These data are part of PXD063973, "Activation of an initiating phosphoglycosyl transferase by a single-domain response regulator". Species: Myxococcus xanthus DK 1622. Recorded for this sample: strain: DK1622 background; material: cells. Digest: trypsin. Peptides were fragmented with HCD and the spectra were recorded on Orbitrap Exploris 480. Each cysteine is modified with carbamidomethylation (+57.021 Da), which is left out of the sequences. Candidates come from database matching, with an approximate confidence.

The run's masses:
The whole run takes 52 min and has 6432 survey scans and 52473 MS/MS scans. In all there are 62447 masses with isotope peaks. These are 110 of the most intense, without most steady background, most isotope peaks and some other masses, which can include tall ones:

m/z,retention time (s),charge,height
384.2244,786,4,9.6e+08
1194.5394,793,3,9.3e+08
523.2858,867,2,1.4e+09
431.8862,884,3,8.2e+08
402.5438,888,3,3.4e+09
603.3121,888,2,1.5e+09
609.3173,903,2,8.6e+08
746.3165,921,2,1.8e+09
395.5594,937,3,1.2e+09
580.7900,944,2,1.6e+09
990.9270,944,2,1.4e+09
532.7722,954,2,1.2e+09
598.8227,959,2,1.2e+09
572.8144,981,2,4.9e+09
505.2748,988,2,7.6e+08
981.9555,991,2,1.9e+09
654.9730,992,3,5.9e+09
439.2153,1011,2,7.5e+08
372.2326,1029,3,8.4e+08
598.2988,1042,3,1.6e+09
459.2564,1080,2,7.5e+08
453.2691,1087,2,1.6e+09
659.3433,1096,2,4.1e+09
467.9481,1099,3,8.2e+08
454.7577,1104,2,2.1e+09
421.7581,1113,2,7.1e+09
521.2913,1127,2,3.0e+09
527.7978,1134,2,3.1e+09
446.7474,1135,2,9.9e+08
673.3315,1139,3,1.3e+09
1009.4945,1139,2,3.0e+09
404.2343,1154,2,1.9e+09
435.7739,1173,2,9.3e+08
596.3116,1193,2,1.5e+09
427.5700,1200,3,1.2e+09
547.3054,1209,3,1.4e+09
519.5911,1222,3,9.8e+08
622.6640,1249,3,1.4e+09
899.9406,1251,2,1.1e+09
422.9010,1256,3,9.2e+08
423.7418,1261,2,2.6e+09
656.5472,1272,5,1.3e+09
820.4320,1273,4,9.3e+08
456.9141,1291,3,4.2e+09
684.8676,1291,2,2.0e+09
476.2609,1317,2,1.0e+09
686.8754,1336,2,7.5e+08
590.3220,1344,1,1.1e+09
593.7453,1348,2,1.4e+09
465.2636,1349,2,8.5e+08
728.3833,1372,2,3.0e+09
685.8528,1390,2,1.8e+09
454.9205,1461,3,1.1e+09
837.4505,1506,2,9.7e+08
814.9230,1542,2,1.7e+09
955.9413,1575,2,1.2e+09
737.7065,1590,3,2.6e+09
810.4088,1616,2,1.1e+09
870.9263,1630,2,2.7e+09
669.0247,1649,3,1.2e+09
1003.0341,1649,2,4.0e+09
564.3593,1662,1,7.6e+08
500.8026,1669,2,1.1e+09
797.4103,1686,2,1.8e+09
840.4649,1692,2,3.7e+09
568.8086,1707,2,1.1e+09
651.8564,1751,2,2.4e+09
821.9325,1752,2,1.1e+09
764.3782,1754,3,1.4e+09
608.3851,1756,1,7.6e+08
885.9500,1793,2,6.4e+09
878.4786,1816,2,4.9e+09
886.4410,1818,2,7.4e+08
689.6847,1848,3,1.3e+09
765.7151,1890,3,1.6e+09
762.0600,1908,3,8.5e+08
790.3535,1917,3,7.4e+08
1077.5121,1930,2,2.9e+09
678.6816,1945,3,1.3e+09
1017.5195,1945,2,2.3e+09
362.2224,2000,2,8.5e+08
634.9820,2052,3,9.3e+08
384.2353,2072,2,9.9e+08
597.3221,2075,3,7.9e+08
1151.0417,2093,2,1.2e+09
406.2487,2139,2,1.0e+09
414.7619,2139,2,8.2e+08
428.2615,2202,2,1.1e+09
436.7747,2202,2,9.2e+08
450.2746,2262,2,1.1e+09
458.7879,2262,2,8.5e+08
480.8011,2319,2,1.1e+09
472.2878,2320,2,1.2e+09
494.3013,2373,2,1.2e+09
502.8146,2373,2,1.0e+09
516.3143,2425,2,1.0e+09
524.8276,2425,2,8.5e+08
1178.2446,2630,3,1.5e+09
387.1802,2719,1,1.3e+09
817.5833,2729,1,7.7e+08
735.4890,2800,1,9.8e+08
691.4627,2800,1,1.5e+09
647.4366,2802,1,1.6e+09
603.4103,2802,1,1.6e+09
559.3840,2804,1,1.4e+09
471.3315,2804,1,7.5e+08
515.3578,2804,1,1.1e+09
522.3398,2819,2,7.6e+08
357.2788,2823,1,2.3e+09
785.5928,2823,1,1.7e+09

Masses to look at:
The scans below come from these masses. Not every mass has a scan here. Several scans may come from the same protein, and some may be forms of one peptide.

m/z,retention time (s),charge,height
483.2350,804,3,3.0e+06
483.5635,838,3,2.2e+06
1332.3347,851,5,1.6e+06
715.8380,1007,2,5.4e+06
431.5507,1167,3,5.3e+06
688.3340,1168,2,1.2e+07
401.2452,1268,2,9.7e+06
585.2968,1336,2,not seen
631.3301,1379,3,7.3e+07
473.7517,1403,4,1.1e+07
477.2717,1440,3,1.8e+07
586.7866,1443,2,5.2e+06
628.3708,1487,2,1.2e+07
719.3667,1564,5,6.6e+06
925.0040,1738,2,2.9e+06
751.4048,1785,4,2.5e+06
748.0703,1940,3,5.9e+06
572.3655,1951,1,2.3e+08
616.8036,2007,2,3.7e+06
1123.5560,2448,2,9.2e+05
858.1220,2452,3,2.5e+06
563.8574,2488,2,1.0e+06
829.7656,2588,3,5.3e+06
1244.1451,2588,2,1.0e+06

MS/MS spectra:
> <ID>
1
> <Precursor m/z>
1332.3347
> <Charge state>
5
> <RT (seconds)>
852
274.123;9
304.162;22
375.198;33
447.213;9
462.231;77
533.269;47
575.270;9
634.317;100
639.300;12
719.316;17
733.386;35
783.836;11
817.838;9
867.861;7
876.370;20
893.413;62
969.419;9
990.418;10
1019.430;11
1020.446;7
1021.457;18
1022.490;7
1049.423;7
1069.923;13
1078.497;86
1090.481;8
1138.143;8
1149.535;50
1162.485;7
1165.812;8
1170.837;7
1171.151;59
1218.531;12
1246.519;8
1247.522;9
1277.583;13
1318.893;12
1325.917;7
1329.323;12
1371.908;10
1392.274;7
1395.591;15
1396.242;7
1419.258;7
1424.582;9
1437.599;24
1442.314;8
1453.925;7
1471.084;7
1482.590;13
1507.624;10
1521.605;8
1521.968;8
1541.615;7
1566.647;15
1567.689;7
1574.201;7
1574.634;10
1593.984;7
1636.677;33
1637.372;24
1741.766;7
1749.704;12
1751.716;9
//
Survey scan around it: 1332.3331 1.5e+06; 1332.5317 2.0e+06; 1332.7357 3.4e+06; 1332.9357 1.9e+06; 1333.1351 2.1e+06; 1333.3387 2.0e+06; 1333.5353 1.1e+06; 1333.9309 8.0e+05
Assigned peaks: -
Putative peptide: unassigned

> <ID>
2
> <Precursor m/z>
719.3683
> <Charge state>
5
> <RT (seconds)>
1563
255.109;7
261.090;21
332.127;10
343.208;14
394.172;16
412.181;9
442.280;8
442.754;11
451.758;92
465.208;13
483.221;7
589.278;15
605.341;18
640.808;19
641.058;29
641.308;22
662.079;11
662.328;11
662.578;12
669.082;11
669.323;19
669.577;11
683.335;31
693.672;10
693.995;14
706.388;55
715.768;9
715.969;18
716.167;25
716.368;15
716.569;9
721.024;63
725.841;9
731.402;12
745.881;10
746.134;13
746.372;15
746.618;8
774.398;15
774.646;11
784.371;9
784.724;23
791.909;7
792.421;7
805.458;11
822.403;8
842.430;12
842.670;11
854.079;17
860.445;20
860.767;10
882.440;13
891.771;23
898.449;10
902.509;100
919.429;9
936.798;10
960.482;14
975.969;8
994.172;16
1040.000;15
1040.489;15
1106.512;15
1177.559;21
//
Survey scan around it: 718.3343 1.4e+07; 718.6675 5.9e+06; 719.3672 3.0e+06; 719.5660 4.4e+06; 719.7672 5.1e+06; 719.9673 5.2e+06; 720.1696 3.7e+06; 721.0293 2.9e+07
Assigned peaks: 902.509 -> y8 | 451.758 -> y8++ | 706.388 -> y6 | 716.167 -> parent-NH3^5 iso1 | 784.724 -> y21+++ | 261.090 -> int. EM | 605.341 -> y5 | 715.969 -> parent-NH3^5 | 994.172 -> y27+++ | 716.368 -> parent-NH3^5 iso2 | 960.482 -> y26+++ | 343.208 -> y3 | 882.440 -> b10-H2O | 805.458 -> y7 | 442.754 -> y8-H2O++ | 860.767 -> y23+++ | 936.798 -> y25+++ | 715.768 -> parent-H2O^5 | 412.181 -> b5-NH3 | 716.569 -> parent-NH3^5 iso3 | 442.280 -> y4 | 483.221 -> b6-NH3
Putative peptide: QVGGSALTADIEVPKDRPSDEMSHGIPVTYVPAR
Assignment confidence: 0.90

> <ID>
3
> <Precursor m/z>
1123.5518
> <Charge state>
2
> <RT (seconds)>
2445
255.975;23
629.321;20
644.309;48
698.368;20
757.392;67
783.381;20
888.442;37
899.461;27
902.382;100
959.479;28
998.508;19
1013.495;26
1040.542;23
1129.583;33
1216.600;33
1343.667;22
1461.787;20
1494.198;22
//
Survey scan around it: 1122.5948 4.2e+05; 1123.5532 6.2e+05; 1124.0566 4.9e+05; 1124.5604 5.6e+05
Assigned peaks: 757.392 -> b8 | 644.309 -> b7 | 888.442 -> b9 | 1216.600 -> y12 | 1129.583 -> y11 | 959.479 -> b10
Putative peptide: AMEAAGILMAASPAELGTTLQEA
Assignment confidence: 0.90

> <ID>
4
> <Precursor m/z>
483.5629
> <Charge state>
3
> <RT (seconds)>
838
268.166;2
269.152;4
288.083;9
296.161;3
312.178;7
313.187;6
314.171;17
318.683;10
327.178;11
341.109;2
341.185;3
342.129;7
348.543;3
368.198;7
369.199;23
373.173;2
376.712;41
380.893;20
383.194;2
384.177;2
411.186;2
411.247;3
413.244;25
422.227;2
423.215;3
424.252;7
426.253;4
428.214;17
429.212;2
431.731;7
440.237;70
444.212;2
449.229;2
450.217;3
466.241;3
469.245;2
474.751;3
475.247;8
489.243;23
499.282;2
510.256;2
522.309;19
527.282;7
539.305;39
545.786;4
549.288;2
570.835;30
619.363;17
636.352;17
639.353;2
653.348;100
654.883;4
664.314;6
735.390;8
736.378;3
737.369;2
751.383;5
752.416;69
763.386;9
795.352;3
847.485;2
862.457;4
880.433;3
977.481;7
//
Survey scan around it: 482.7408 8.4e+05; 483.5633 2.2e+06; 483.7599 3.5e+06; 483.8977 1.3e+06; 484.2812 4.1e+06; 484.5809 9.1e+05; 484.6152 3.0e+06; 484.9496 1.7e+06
Assigned peaks: 539.305 -> y4 | 489.243 -> y8++ | 636.352 -> y5 | 318.683 -> y5++ | 977.481 -> y8 | 312.178 -> y2 | 751.383 -> y6 | 545.786 -> y9++ | 411.247 -> y3 | 880.433 -> y7 | 341.109 -> b4-H2O
Putative peptide: AN[Deamidated]GDLPEDPQVHR
Assignment confidence: 0.95

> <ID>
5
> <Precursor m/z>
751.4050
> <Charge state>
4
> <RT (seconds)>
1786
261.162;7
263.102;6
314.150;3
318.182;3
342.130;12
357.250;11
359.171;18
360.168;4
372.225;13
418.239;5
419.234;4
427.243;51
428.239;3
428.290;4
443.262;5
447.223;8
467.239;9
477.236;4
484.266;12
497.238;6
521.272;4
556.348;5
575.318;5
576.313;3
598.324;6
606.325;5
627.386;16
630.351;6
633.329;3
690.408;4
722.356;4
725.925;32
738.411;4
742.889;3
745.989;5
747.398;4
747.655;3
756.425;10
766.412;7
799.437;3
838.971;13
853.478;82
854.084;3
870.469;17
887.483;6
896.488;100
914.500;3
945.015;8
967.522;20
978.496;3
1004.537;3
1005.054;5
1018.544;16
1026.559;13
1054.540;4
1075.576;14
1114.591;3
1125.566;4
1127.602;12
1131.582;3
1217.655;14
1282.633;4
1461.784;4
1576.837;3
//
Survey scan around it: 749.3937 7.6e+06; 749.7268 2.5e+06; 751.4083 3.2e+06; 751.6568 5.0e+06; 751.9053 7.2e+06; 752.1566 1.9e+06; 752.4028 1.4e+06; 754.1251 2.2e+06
Assigned peaks: 896.488 -> b16++ | 853.478 -> y8 | 427.243 -> y8++ | 725.925 -> b13++ | 967.522 -> y9 | 359.171 -> int. PFN | 1018.544 -> b18++ | 627.386 -> y6 | 1075.576 -> b19++ | 838.971 -> b15++ | 342.130 -> int. PED | 484.266 -> y9++ | 357.250 -> y3 | 756.425 -> y7 | 945.015 -> b17++ | 447.223 -> b4 | 261.162 -> b2 | 497.238 -> int. PEAQA | 630.351 -> b17+++ | 887.483 -> b16-H2O++ | 418.239 -> y8-H2O++ | 606.325 -> y11++ | 556.348 -> y5 | 575.318 -> b5 | 738.411 -> y7-H2O | 428.290 -> y4 | 690.408 -> b12++ | 318.182 -> b3 | 1114.591 -> y10 | 914.500 -> b8
Putative peptide: FLGEKPIEIRPVAPEDPFNPEAQAPIK
Assignment confidence: 0.99
Probably mixed in: FDITGVAQDLAPQK, 2+, precursor 751.90. Ions: 263.102 -> b2 | 372.225 -> y3 | 443.262 -> y4 | 477.236 -> b4 | 633.329 -> b6 | 799.437 -> y7 | 870.469 -> y8 | 1026.559 -> y10 | 1127.602 -> y11

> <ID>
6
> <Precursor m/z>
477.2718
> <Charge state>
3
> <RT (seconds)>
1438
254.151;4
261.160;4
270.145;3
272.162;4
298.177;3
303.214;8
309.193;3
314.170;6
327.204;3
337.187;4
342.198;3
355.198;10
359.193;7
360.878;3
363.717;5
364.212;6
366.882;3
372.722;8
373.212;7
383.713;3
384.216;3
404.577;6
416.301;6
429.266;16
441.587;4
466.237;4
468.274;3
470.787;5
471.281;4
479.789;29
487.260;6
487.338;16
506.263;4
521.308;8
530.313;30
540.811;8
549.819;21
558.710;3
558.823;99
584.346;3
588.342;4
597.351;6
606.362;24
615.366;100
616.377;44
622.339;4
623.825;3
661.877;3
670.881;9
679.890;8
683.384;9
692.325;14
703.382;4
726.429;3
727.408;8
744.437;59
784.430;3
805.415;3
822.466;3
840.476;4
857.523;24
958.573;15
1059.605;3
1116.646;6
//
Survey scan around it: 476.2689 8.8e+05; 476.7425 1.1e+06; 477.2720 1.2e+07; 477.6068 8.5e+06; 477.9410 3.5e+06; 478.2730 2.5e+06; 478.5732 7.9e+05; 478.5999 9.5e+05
Assigned peaks: 615.366 -> y11++ | 558.823 -> y10++ | 744.437 -> y6 | 616.377 -> y5 | 530.313 -> y9++ | 479.789 -> y8++ | 857.523 -> y7 | 606.362 -> y11-H2O++ | 549.819 -> y10-H2O++ | 487.338 -> y4 | 429.266 -> y7++ | 958.573 -> y8 | 670.881 -> y12-H2O++ | 521.308 -> y9-H2O++ | 372.722 -> y6++ | 679.890 -> y12++ | 303.214 -> y2 | 727.408 -> y6-NH3 | 373.212 -> int. LGTT | 416.301 -> y3 | 1116.646 -> y10 | 314.170 -> b3 | 364.212 -> y6-NH3++ | 363.717 -> y6-H2O++ | 470.787 -> y8-H2O++ | 471.281 -> y8-NH3++ | 254.151 -> int. LGT-H2O | 272.162 -> int. LGT | 1059.605 -> y9 | 726.429 -> y6-H2O
Putative peptide: AELGTTLQEALKR
Assignment confidence: 0.99

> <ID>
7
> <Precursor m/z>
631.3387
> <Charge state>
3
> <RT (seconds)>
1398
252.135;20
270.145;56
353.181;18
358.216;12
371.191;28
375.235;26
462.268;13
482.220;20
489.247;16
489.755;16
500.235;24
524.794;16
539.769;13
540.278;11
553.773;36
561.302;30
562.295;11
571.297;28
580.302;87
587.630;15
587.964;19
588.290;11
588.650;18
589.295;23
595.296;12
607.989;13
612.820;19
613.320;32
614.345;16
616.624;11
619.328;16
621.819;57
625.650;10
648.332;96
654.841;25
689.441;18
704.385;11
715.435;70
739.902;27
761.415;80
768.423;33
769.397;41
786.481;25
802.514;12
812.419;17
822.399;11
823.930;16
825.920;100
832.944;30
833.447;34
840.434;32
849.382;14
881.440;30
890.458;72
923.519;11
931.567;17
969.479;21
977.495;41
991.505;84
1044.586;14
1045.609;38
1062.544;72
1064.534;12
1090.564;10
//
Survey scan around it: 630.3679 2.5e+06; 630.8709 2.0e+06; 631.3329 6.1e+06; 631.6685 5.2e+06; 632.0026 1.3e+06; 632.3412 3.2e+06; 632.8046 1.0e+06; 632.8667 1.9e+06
Assigned peaks: 715.435 -> y7 | 553.773 -> b11++ | 833.447 -> y16++ iso1 | 768.423 -> y15++ | 832.944 -> y16++ | 739.902 -> y14++ | 786.481 -> y8 | 589.295 -> b12++ | 969.479 -> b10 | 588.650 -> y17+++ | 823.930 -> y16-H2O++ | 462.268 -> y9++ | 358.216 -> y7++ | 704.385 -> y13++ | 923.519 -> y9
Putative peptide: AGVEGAHFTVHAPLSGLTK
Assignment confidence: 0.90

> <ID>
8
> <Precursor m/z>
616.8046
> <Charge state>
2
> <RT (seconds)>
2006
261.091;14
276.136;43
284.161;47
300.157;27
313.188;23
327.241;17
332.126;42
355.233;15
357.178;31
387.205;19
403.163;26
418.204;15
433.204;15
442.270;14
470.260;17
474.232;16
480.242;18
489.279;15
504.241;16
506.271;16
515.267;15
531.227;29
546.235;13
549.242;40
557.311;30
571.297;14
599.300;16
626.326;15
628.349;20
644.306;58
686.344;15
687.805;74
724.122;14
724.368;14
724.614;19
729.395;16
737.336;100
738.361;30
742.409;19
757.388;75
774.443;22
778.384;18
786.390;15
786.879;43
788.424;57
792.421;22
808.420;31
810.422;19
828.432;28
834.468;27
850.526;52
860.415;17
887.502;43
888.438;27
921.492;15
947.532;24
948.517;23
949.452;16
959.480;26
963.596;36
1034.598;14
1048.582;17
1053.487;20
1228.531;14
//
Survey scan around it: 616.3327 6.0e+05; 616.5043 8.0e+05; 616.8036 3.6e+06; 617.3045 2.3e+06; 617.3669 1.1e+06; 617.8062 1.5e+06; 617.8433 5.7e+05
Compared with scan 3, the neutral mass is about 1013.49 Da lighter. Recurring here: scan 3's b7, b8 and b9.
Assigned peaks: 757.388 -> b8 | 644.306 -> b7 | 332.126 -> b3 | 531.227 -> b6 | 888.438 -> b9 | 403.163 -> b4 | 729.395 -> a8 | 571.297 -> y6-H2O
Putative peptide: AMEAAGILMAASP
Assignment confidence: 0.99

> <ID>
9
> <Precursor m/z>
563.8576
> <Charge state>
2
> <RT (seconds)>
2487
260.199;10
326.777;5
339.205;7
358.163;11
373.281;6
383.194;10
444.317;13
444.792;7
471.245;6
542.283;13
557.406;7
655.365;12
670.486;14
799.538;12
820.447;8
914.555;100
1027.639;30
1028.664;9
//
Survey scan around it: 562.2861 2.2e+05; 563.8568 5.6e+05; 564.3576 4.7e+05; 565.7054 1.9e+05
Assigned peaks: 914.555 -> y8 | 1027.639 -> y9 | 670.486 -> y6 | 444.317 -> y4 | 799.538 -> y7 | 358.163 -> int. LDE | 260.199 -> y2 | 557.406 -> y5 | 373.281 -> y3 | 471.245 -> int. LDEL
Putative peptide: VLDELLALLK
Assignment confidence: 0.99

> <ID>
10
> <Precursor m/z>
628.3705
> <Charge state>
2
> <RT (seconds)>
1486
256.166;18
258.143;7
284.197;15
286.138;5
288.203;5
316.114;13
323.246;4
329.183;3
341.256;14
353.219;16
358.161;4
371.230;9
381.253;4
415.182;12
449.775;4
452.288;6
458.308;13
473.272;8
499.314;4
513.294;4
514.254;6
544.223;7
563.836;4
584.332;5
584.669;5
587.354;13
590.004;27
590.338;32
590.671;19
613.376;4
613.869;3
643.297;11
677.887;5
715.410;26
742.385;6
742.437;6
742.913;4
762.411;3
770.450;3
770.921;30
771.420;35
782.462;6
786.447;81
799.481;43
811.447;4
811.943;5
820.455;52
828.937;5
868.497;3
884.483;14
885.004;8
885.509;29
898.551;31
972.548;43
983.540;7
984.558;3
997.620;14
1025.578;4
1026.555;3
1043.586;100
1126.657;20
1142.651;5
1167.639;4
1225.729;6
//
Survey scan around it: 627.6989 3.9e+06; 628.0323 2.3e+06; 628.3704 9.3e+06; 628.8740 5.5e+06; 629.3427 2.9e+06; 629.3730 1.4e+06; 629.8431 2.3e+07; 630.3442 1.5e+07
Assigned peaks: 1043.586 -> y10 | 786.447 -> y7 | 972.548 -> y9 | 885.509 -> y8 | 715.410 -> y6 | 353.219 -> b4-H2O | 284.197 -> b3 | 458.308 -> y4 | 587.354 -> y5 | 371.230 -> b4 | 258.143 -> int. VAS | 452.288 -> b5-H2O | 288.203 -> y2 | 1142.651 -> y11 | 1025.578 -> y10-H2O | 513.294 -> y10-H2O++ | 1026.555 -> y10-NH3 | 329.183 -> int. ASVA
Putative peptide: LVASVAQEGLLR
Assignment confidence: 0.99

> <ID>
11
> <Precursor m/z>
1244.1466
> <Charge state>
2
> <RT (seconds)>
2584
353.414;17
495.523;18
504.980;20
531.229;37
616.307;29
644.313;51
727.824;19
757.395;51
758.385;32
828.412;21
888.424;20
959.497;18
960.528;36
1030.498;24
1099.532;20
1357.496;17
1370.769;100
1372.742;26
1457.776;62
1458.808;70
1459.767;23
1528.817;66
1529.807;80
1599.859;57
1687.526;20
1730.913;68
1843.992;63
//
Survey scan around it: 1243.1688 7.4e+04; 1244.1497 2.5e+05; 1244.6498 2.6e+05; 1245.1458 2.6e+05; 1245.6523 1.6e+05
Against scan 3, the neutral mass is about 241.19 Da heavier. Shared peaks include scan 3's b7, b8 and b9. Shifted by that mass: scan 3's y11 to 1370.769 (y13 here), y12 to 1457.776 (y14 here).
Assigned peaks: 1370.769 -> y13 | 1730.913 -> y17 | 1528.817 -> y15 | 1843.992 -> y18 | 1457.776 -> y14 | 1599.859 -> y16 | 757.395 -> b8 | 644.313 -> b7 | 531.229 -> b6 | 960.528 -> y9 | 1030.498 -> b11 | 1099.532 -> b12-H2O | 888.424 -> b9
Putative peptide: AMEAAGILMAASPAELGTTLQEALK
Assignment confidence: 0.90

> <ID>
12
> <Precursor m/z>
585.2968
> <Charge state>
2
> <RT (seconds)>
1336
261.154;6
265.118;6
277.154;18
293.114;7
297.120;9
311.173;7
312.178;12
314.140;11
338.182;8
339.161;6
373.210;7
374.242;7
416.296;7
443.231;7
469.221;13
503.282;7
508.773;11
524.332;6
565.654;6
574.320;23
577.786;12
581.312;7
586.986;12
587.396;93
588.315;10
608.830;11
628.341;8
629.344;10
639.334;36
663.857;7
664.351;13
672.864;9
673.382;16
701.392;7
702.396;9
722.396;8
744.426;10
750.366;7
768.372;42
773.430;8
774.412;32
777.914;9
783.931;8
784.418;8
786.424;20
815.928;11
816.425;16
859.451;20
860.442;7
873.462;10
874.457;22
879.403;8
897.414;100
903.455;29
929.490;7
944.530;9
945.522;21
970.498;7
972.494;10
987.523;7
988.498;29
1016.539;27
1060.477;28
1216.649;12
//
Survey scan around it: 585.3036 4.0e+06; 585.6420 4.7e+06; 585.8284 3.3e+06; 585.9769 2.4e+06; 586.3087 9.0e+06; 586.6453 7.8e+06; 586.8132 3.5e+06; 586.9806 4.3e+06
Assigned peaks: -
Putative peptide: not identified

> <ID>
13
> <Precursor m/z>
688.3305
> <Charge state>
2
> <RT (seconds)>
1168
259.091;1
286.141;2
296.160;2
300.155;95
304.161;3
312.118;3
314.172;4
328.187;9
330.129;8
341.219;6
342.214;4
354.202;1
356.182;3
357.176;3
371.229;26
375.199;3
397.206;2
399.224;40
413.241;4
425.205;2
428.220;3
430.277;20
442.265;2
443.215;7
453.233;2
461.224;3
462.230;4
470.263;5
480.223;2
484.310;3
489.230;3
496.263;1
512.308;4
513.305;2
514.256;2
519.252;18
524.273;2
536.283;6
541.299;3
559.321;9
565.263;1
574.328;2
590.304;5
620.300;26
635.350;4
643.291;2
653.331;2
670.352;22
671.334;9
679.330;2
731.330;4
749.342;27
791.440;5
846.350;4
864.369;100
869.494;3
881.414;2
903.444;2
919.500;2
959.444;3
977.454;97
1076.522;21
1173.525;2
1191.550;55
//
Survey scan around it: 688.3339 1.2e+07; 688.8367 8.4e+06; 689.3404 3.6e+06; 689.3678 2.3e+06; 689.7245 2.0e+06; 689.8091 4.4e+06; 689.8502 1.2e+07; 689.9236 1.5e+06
Assigned peaks: -
Putative peptide: unassigned

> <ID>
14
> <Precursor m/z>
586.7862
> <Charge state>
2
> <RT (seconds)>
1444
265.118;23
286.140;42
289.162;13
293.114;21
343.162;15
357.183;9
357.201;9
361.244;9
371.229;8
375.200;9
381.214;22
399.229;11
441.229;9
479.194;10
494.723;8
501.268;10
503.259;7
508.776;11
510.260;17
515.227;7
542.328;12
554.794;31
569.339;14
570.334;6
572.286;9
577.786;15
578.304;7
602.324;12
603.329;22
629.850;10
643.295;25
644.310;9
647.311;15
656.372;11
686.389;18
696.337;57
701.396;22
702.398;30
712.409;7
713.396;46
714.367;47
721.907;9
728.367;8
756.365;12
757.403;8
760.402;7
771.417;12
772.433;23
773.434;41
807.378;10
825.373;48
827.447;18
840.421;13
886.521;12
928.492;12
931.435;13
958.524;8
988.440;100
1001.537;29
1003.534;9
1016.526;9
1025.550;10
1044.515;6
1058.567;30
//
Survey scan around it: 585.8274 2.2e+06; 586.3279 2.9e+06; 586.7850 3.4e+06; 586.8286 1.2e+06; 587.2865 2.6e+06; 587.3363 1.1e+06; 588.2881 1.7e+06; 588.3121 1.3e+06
Assigned peaks: 988.440 -> y7 | 696.337 -> y5 | 825.373 -> y6 | 381.214 -> y3 | 510.260 -> y4 | 577.786 -> parent-H2O++ | 807.378 -> y6-H2O | 479.194 -> int. YEW | 494.723 -> y7++
Putative peptide: ALYEWEYAK
Assignment confidence: 0.90
Probably mixed in: ARVTVEDCLPLVDNR, 3+, precursor 586.31. Ions: 289.162 -> y2 | 503.259 -> y4 | 656.372 -> b6 | 713.396 -> y6 | 931.435 -> b8 | 1044.515 -> b9

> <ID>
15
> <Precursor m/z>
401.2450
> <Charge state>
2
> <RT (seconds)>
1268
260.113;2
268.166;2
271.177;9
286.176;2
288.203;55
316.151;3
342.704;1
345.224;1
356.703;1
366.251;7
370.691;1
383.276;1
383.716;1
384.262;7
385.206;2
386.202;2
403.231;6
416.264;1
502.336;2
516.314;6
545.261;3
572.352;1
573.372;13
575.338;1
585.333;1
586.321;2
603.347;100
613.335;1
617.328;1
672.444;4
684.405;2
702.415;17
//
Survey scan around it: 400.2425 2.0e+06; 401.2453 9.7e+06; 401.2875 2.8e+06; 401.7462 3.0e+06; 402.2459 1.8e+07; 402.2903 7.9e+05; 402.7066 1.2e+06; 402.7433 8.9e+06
Assigned peaks: 603.347 -> y5 | 288.203 -> y2 | 702.415 -> y6 | 271.177 -> y2-NH3 | 403.231 -> y3 | 516.314 -> y4 | 316.151 -> int. SID | 386.202 -> y3-NH3 | 268.166 -> b3-H2O | 684.405 -> y6-H2O | 286.176 -> b3 | 586.321 -> y5-NH3 | 342.704 -> y6-H2O++ | 585.333 -> y5-H2O
Putative peptide: VVSIDLR
Assignment confidence: 0.99

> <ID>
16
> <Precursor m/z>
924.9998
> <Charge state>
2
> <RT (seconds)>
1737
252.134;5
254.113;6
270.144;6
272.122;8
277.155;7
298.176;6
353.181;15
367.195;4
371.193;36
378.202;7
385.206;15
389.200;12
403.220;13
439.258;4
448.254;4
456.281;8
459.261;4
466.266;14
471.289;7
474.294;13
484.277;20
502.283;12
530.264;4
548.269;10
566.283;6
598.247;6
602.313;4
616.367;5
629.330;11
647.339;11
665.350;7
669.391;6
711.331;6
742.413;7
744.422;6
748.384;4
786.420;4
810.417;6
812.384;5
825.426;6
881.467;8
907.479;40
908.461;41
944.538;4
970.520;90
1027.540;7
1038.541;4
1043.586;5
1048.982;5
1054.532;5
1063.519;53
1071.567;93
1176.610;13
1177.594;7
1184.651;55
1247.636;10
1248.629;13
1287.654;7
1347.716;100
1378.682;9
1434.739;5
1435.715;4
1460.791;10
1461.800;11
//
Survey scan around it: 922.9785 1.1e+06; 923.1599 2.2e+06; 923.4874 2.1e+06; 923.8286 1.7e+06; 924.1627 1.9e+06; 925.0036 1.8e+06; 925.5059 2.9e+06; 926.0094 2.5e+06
Assigned peaks: 1347.716 -> y11 | 1071.567 -> y9 | 970.520 -> y8 | 1184.651 -> y10 | 371.193 -> b4-H2O | 484.277 -> b5-H2O | 403.220 -> int. STTI | 474.294 -> a5 | 389.200 -> b4 | 502.283 -> b5 | 647.339 -> b6-H2O | 1461.800 -> y12 iso1 | 1460.791 -> y12 | 277.155 -> int. IY | 378.202 -> int. TIY | 665.350 -> b6 | 598.247 -> int. PEQNE | 270.144 -> b3-H2O | 711.331 -> int. PEQNEL | 744.422 -> y6 | 1054.532 -> y9-NH3 | 616.367 -> y5
Putative peptide: VSTTIYITPEQNELLK
Assignment confidence: 0.90
Probably mixed in: TGLAQMALPYAQDAGVSR, 2+, precursor 924.97. Ions: 786.420 -> b8 | 1063.519 -> y10 | 1247.636 -> y12 | 1378.682 -> y13

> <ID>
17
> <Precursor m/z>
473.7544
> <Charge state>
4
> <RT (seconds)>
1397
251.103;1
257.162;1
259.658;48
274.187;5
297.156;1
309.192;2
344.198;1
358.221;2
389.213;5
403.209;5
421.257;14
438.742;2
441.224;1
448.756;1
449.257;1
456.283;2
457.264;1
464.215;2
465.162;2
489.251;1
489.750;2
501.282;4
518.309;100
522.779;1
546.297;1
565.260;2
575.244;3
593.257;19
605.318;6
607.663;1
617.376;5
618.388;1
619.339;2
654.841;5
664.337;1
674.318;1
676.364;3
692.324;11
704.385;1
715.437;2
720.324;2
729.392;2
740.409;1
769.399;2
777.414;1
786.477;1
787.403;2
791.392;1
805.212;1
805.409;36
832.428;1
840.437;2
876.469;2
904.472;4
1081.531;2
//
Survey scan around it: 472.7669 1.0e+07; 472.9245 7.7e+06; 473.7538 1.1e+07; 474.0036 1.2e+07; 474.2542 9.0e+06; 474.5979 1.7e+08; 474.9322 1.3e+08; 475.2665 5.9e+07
The same neutral mass as scan 7, in a different charge state and at about the same time. Shared peaks include scan 7's y7, y7++, y8 and y13++.
Assigned peaks: 715.437 -> y7 | 358.221 -> y7++ | 607.663 -> y18+++ | 786.477 -> y8 | 618.388 -> y6 | 704.385 -> y13++
Putative peptide: AGVEGAHFTVHAPLSGLTK
Assignment confidence: 0.85
Probably mixed in: LVKDYGEVPFVR, 3+, precursor 474.60. Ions: 274.187 -> y2 | 421.257 -> y3 | 456.283 -> b4 | 518.309 -> y4 | 617.376 -> y5 | 805.409 -> b7 | 1081.531 -> y9

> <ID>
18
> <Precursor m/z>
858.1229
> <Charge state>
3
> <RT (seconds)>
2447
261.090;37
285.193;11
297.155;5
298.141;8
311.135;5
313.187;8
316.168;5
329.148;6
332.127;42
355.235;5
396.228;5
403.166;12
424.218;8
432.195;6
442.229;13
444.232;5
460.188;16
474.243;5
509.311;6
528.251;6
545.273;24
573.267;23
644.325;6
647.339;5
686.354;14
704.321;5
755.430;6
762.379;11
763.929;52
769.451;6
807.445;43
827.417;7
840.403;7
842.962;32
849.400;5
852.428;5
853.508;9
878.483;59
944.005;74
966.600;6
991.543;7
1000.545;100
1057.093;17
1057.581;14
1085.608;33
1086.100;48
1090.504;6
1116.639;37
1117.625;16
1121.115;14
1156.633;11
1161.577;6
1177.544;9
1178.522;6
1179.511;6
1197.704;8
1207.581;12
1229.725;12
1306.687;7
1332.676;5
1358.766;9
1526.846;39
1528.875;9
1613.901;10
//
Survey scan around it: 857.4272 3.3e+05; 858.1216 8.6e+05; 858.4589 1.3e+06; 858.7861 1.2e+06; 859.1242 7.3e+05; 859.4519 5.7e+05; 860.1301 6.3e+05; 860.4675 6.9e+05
Relative to scan 6, the neutral mass is about 1142.55 Da heavier. Shared peaks include scan 6's y10. Shifted by that mass, divided by the ion's charge: scan 6's y6++ to 944.005 (y18++ here), y7++ to 1000.545 (y19++ here).
Assigned peaks: 1000.545 -> y19++ | 944.005 -> y18++ | 878.483 -> y17++ | 763.929 -> y14++ | 807.445 -> y15++ | 332.127 -> b3 | 1526.846 -> y14 | 261.090 -> b2 | 1116.639 -> y10 | 1085.608 -> y21++ | 842.962 -> y16++ | 545.273 -> a6 | 573.267 -> b6 | 1057.093 -> y20++ | 460.188 -> b5 | 1121.115 -> y22++ | 686.354 -> b7 | 442.229 -> int. LQEA | 403.166 -> b4 | 1229.725 -> y11 | 1156.633 -> y23++ | 1613.901 -> y15 | 1358.766 -> y12 | 298.141 -> int. PAE | 313.187 -> int. AAGI | 991.543 -> y19-H2O++ | 432.195 -> a5 | 329.148 -> int. QEA | 316.168 -> int. LMA | 311.135 -> int. QEA-H2O | 355.235 -> int. AGIL
Putative peptide: MEAAGILMAASPAELGTTLQEALKR
Assignment confidence: 0.99

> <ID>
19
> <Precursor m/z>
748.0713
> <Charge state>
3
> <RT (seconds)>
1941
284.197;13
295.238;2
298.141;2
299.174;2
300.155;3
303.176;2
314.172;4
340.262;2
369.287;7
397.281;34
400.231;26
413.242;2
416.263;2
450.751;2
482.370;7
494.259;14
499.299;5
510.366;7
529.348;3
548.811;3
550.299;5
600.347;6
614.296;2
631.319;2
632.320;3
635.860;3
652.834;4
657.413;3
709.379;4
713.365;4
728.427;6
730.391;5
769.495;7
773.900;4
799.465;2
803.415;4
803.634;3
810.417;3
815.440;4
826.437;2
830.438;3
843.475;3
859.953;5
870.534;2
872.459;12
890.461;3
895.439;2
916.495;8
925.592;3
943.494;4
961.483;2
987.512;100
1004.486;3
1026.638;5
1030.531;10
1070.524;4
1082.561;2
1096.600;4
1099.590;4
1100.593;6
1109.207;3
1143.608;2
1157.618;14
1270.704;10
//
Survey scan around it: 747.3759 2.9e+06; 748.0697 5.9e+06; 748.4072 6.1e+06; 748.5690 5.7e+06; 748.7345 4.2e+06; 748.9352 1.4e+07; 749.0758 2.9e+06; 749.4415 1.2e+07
Assigned peaks: 400.231 -> y4 | 872.459 -> y9 | 1030.531 -> y11 | 600.347 -> y6 | 730.391 -> b7 | 499.299 -> y5 | 943.494 -> y10 | 1099.590 -> b11 | 815.440 -> y8 | 713.365 -> b7-NH3 | 843.475 -> b8 | 890.461 -> y19-NH3++ | 1143.608 -> y12 | 631.319 -> b6 | 1082.561 -> b11-NH3 | 614.296 -> b6-NH3 | 826.437 -> b8-NH3 | 303.176 -> y3
Putative peptide: QLFGGQVLGQALSAGSQTVPAGR
Assignment confidence: 0.99
Probably mixed in: IIIGIPSGITEVER, 2+, precursor 748.94. Ions: 340.262 -> b3 | 397.281 -> b4 | 510.366 -> b5 | 987.512 -> y9 | 1100.593 -> y10 | 1157.618 -> y11 | 1270.704 -> y12

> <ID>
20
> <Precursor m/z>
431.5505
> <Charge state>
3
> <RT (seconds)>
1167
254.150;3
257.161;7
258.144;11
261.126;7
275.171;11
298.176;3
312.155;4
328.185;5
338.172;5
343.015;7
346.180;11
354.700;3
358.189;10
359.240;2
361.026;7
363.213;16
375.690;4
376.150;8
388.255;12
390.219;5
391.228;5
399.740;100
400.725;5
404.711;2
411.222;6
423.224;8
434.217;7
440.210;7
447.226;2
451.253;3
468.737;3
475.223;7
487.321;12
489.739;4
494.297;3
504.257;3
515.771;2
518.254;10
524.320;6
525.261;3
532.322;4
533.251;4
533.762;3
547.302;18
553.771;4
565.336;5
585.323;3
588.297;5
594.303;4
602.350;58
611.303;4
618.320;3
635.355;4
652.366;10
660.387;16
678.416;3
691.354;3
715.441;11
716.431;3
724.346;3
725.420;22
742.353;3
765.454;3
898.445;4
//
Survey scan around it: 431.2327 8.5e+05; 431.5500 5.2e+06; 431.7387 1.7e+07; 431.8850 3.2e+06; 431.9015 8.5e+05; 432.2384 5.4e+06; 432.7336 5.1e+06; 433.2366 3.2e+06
Against scan 7, the neutral mass is about 599.36 Da lighter. Recurring here: scan 7's b11++. Moved by the same mass, divided by the ion's charge: scan 7's y13++ to 404.711 (y7++ here), y15++ to 468.737 (y9++ here).
Assigned peaks: 553.771 -> b11++ | 611.303 -> y12++ | 468.737 -> y9++ | 404.711 -> y7++
Putative peptide: AGVEGAHFTVHAP
Assignment confidence: 0.75

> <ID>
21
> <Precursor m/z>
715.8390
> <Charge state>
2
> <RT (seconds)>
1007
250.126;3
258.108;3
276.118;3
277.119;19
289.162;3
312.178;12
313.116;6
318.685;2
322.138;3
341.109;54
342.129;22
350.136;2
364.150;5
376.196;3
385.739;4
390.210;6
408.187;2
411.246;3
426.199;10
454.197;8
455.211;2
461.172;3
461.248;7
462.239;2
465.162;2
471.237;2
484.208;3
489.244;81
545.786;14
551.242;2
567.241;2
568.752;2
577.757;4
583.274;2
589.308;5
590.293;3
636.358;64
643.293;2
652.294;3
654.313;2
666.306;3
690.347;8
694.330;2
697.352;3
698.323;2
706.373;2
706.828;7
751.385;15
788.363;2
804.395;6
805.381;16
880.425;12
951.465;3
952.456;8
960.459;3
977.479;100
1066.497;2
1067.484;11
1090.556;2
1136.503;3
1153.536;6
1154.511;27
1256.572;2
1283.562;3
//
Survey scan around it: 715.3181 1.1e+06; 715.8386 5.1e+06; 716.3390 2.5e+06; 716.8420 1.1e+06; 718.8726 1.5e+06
Compared with scan 4, the neutral mass is about 18.00 Da lighter. Recurring here: that scan's y2, y3, y5, y6, y7, y8, y8++ and y9++.
Assigned peaks: 977.479 -> y8 | 489.244 -> y8++ | 636.358 -> y5 | 341.109 -> b4 | 342.129 -> int. PED | 751.385 -> y6 | 545.786 -> y9++ | 880.425 -> y7 | 312.178 -> y2 | 426.199 -> a5 | 454.197 -> b5 | 706.828 -> parent-H2O++ | 313.116 -> a4 | 411.246 -> y3 | 960.459 -> y8-NH3 | 376.196 -> y6++ | 666.306 -> int. PEDPQV | 567.241 -> int. PEDPQ | 551.242 -> b6 | 1090.556 -> y9 | 455.211 -> int. DLPE
Putative peptide: AN[Ammonia-loss]GDLPEDPQVHR
Assignment confidence: 0.70

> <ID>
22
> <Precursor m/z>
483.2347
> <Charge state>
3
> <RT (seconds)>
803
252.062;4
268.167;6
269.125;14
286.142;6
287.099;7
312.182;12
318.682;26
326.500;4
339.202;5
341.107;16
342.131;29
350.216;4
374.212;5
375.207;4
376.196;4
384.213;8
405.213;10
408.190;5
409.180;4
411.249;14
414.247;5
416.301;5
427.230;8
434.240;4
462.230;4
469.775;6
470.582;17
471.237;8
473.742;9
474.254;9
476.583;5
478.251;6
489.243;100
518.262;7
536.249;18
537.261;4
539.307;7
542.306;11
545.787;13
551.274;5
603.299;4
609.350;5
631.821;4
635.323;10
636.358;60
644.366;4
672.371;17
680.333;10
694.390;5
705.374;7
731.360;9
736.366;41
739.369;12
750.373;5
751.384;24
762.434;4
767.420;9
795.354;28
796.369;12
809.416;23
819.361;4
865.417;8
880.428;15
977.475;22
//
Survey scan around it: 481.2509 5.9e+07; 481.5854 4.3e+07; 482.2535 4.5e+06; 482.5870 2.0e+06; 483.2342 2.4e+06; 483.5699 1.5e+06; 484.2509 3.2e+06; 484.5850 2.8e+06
Compared with scan 4, the neutral mass is about 0.98 Da lighter. The peaks in common include scan 4's y4, y5, y5++, y6, y7, y8, y8++ and y9++.
Assigned peaks: 489.243 -> y8++ | 636.358 -> y5 | 342.131 -> int. PED | 318.682 -> y5++ | 751.384 -> y6 | 977.475 -> y8 | 341.107 -> b4-NH3 | 880.428 -> y7 | 411.249 -> y3 | 545.787 -> y9++ | 539.307 -> y4 | 287.099 -> int. NGD | 286.142 -> int. GDL | 376.196 -> y6++ | 603.299 -> y10++
Putative peptide: ANGDLPEDPQVHR
Assignment confidence: 0.99

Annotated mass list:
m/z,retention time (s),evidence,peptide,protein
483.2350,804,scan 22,ANGDLPEDPQVHR,tesB
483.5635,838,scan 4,AN[Deamidated]GDLPEDPQVHR,tesB
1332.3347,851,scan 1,unassigned,-
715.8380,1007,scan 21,AN[Ammonia-loss]GDLPEDPQVHR (uncertain),"tesB, if the peptide is right"
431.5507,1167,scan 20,AGVEGAHFTVHAP (uncertain),"queC, if the peptide is right"
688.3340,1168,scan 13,unassigned,-
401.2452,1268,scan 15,VVSIDLR,queC
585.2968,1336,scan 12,unassigned,-
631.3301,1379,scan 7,AGVEGAHFTVHAPLSGLTK,queC
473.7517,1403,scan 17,AGVEGAHFTVHAPLSGLTK,queC
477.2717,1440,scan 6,AELGTTLQEALKR,sucD
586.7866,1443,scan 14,ALYEWEYAK,"ATPase, AAA family (Q1D825)"
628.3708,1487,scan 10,LVASVAQEGLLR,tesB
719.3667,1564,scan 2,QVGGSALTADIEVPKDRPSDEMSHGIPVTYVPAR,queC
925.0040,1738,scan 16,VSTTIYITPEQNELLK,Predicted DNA-binding protein ribbon-helix-helix domain-containing protein (Q1D6M4)
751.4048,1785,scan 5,FLGEKPIEIRPVAPEDPFNPEAQAPIK,tesB
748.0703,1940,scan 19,QLFGGQVLGQALSAGSQTVPAGR,tesB
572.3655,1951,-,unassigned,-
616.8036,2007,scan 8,AMEAAGILMAASP,sucD
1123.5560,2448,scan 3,AMEAAGILMAASPAELGTTLQEA,sucD
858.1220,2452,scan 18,MEAAGILMAASPAELGTTLQEALKR,sucD
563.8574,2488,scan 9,VLDELLALLK,tesB
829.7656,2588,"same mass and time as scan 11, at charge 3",AMEAAGILMAASPAELGTTLQEALK,sucD
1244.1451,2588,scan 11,AMEAAGILMAASPAELGTTLQEALK,sucD

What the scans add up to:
- Scans 2, 7, 15 and 17: 3 peptides of 7-cyano-7-deazaguanine synthase (queC, Q1CYI2). These scans cover residues 61-101 and 154-172 of its 230 residues. Scan 20 may belong here too.
- Scans 3, 6, 8, 11 and 18: 5 peptides of Succinate--CoA ligase [ADP-forming] subunit alpha (sucD, Q1D6I8). These scans cover residues 268-293 of its 299 residues.
- Scans 4, 5, 9, 10, 19 and 22: 5 peptides of Acyl-CoA thioesterase 2 (tesB, Q1D5R3). These scans cover residues 4-13, 33-55, 152-178, 184-196 and 272-283 of its 289 residues. Scan 21 may belong here too.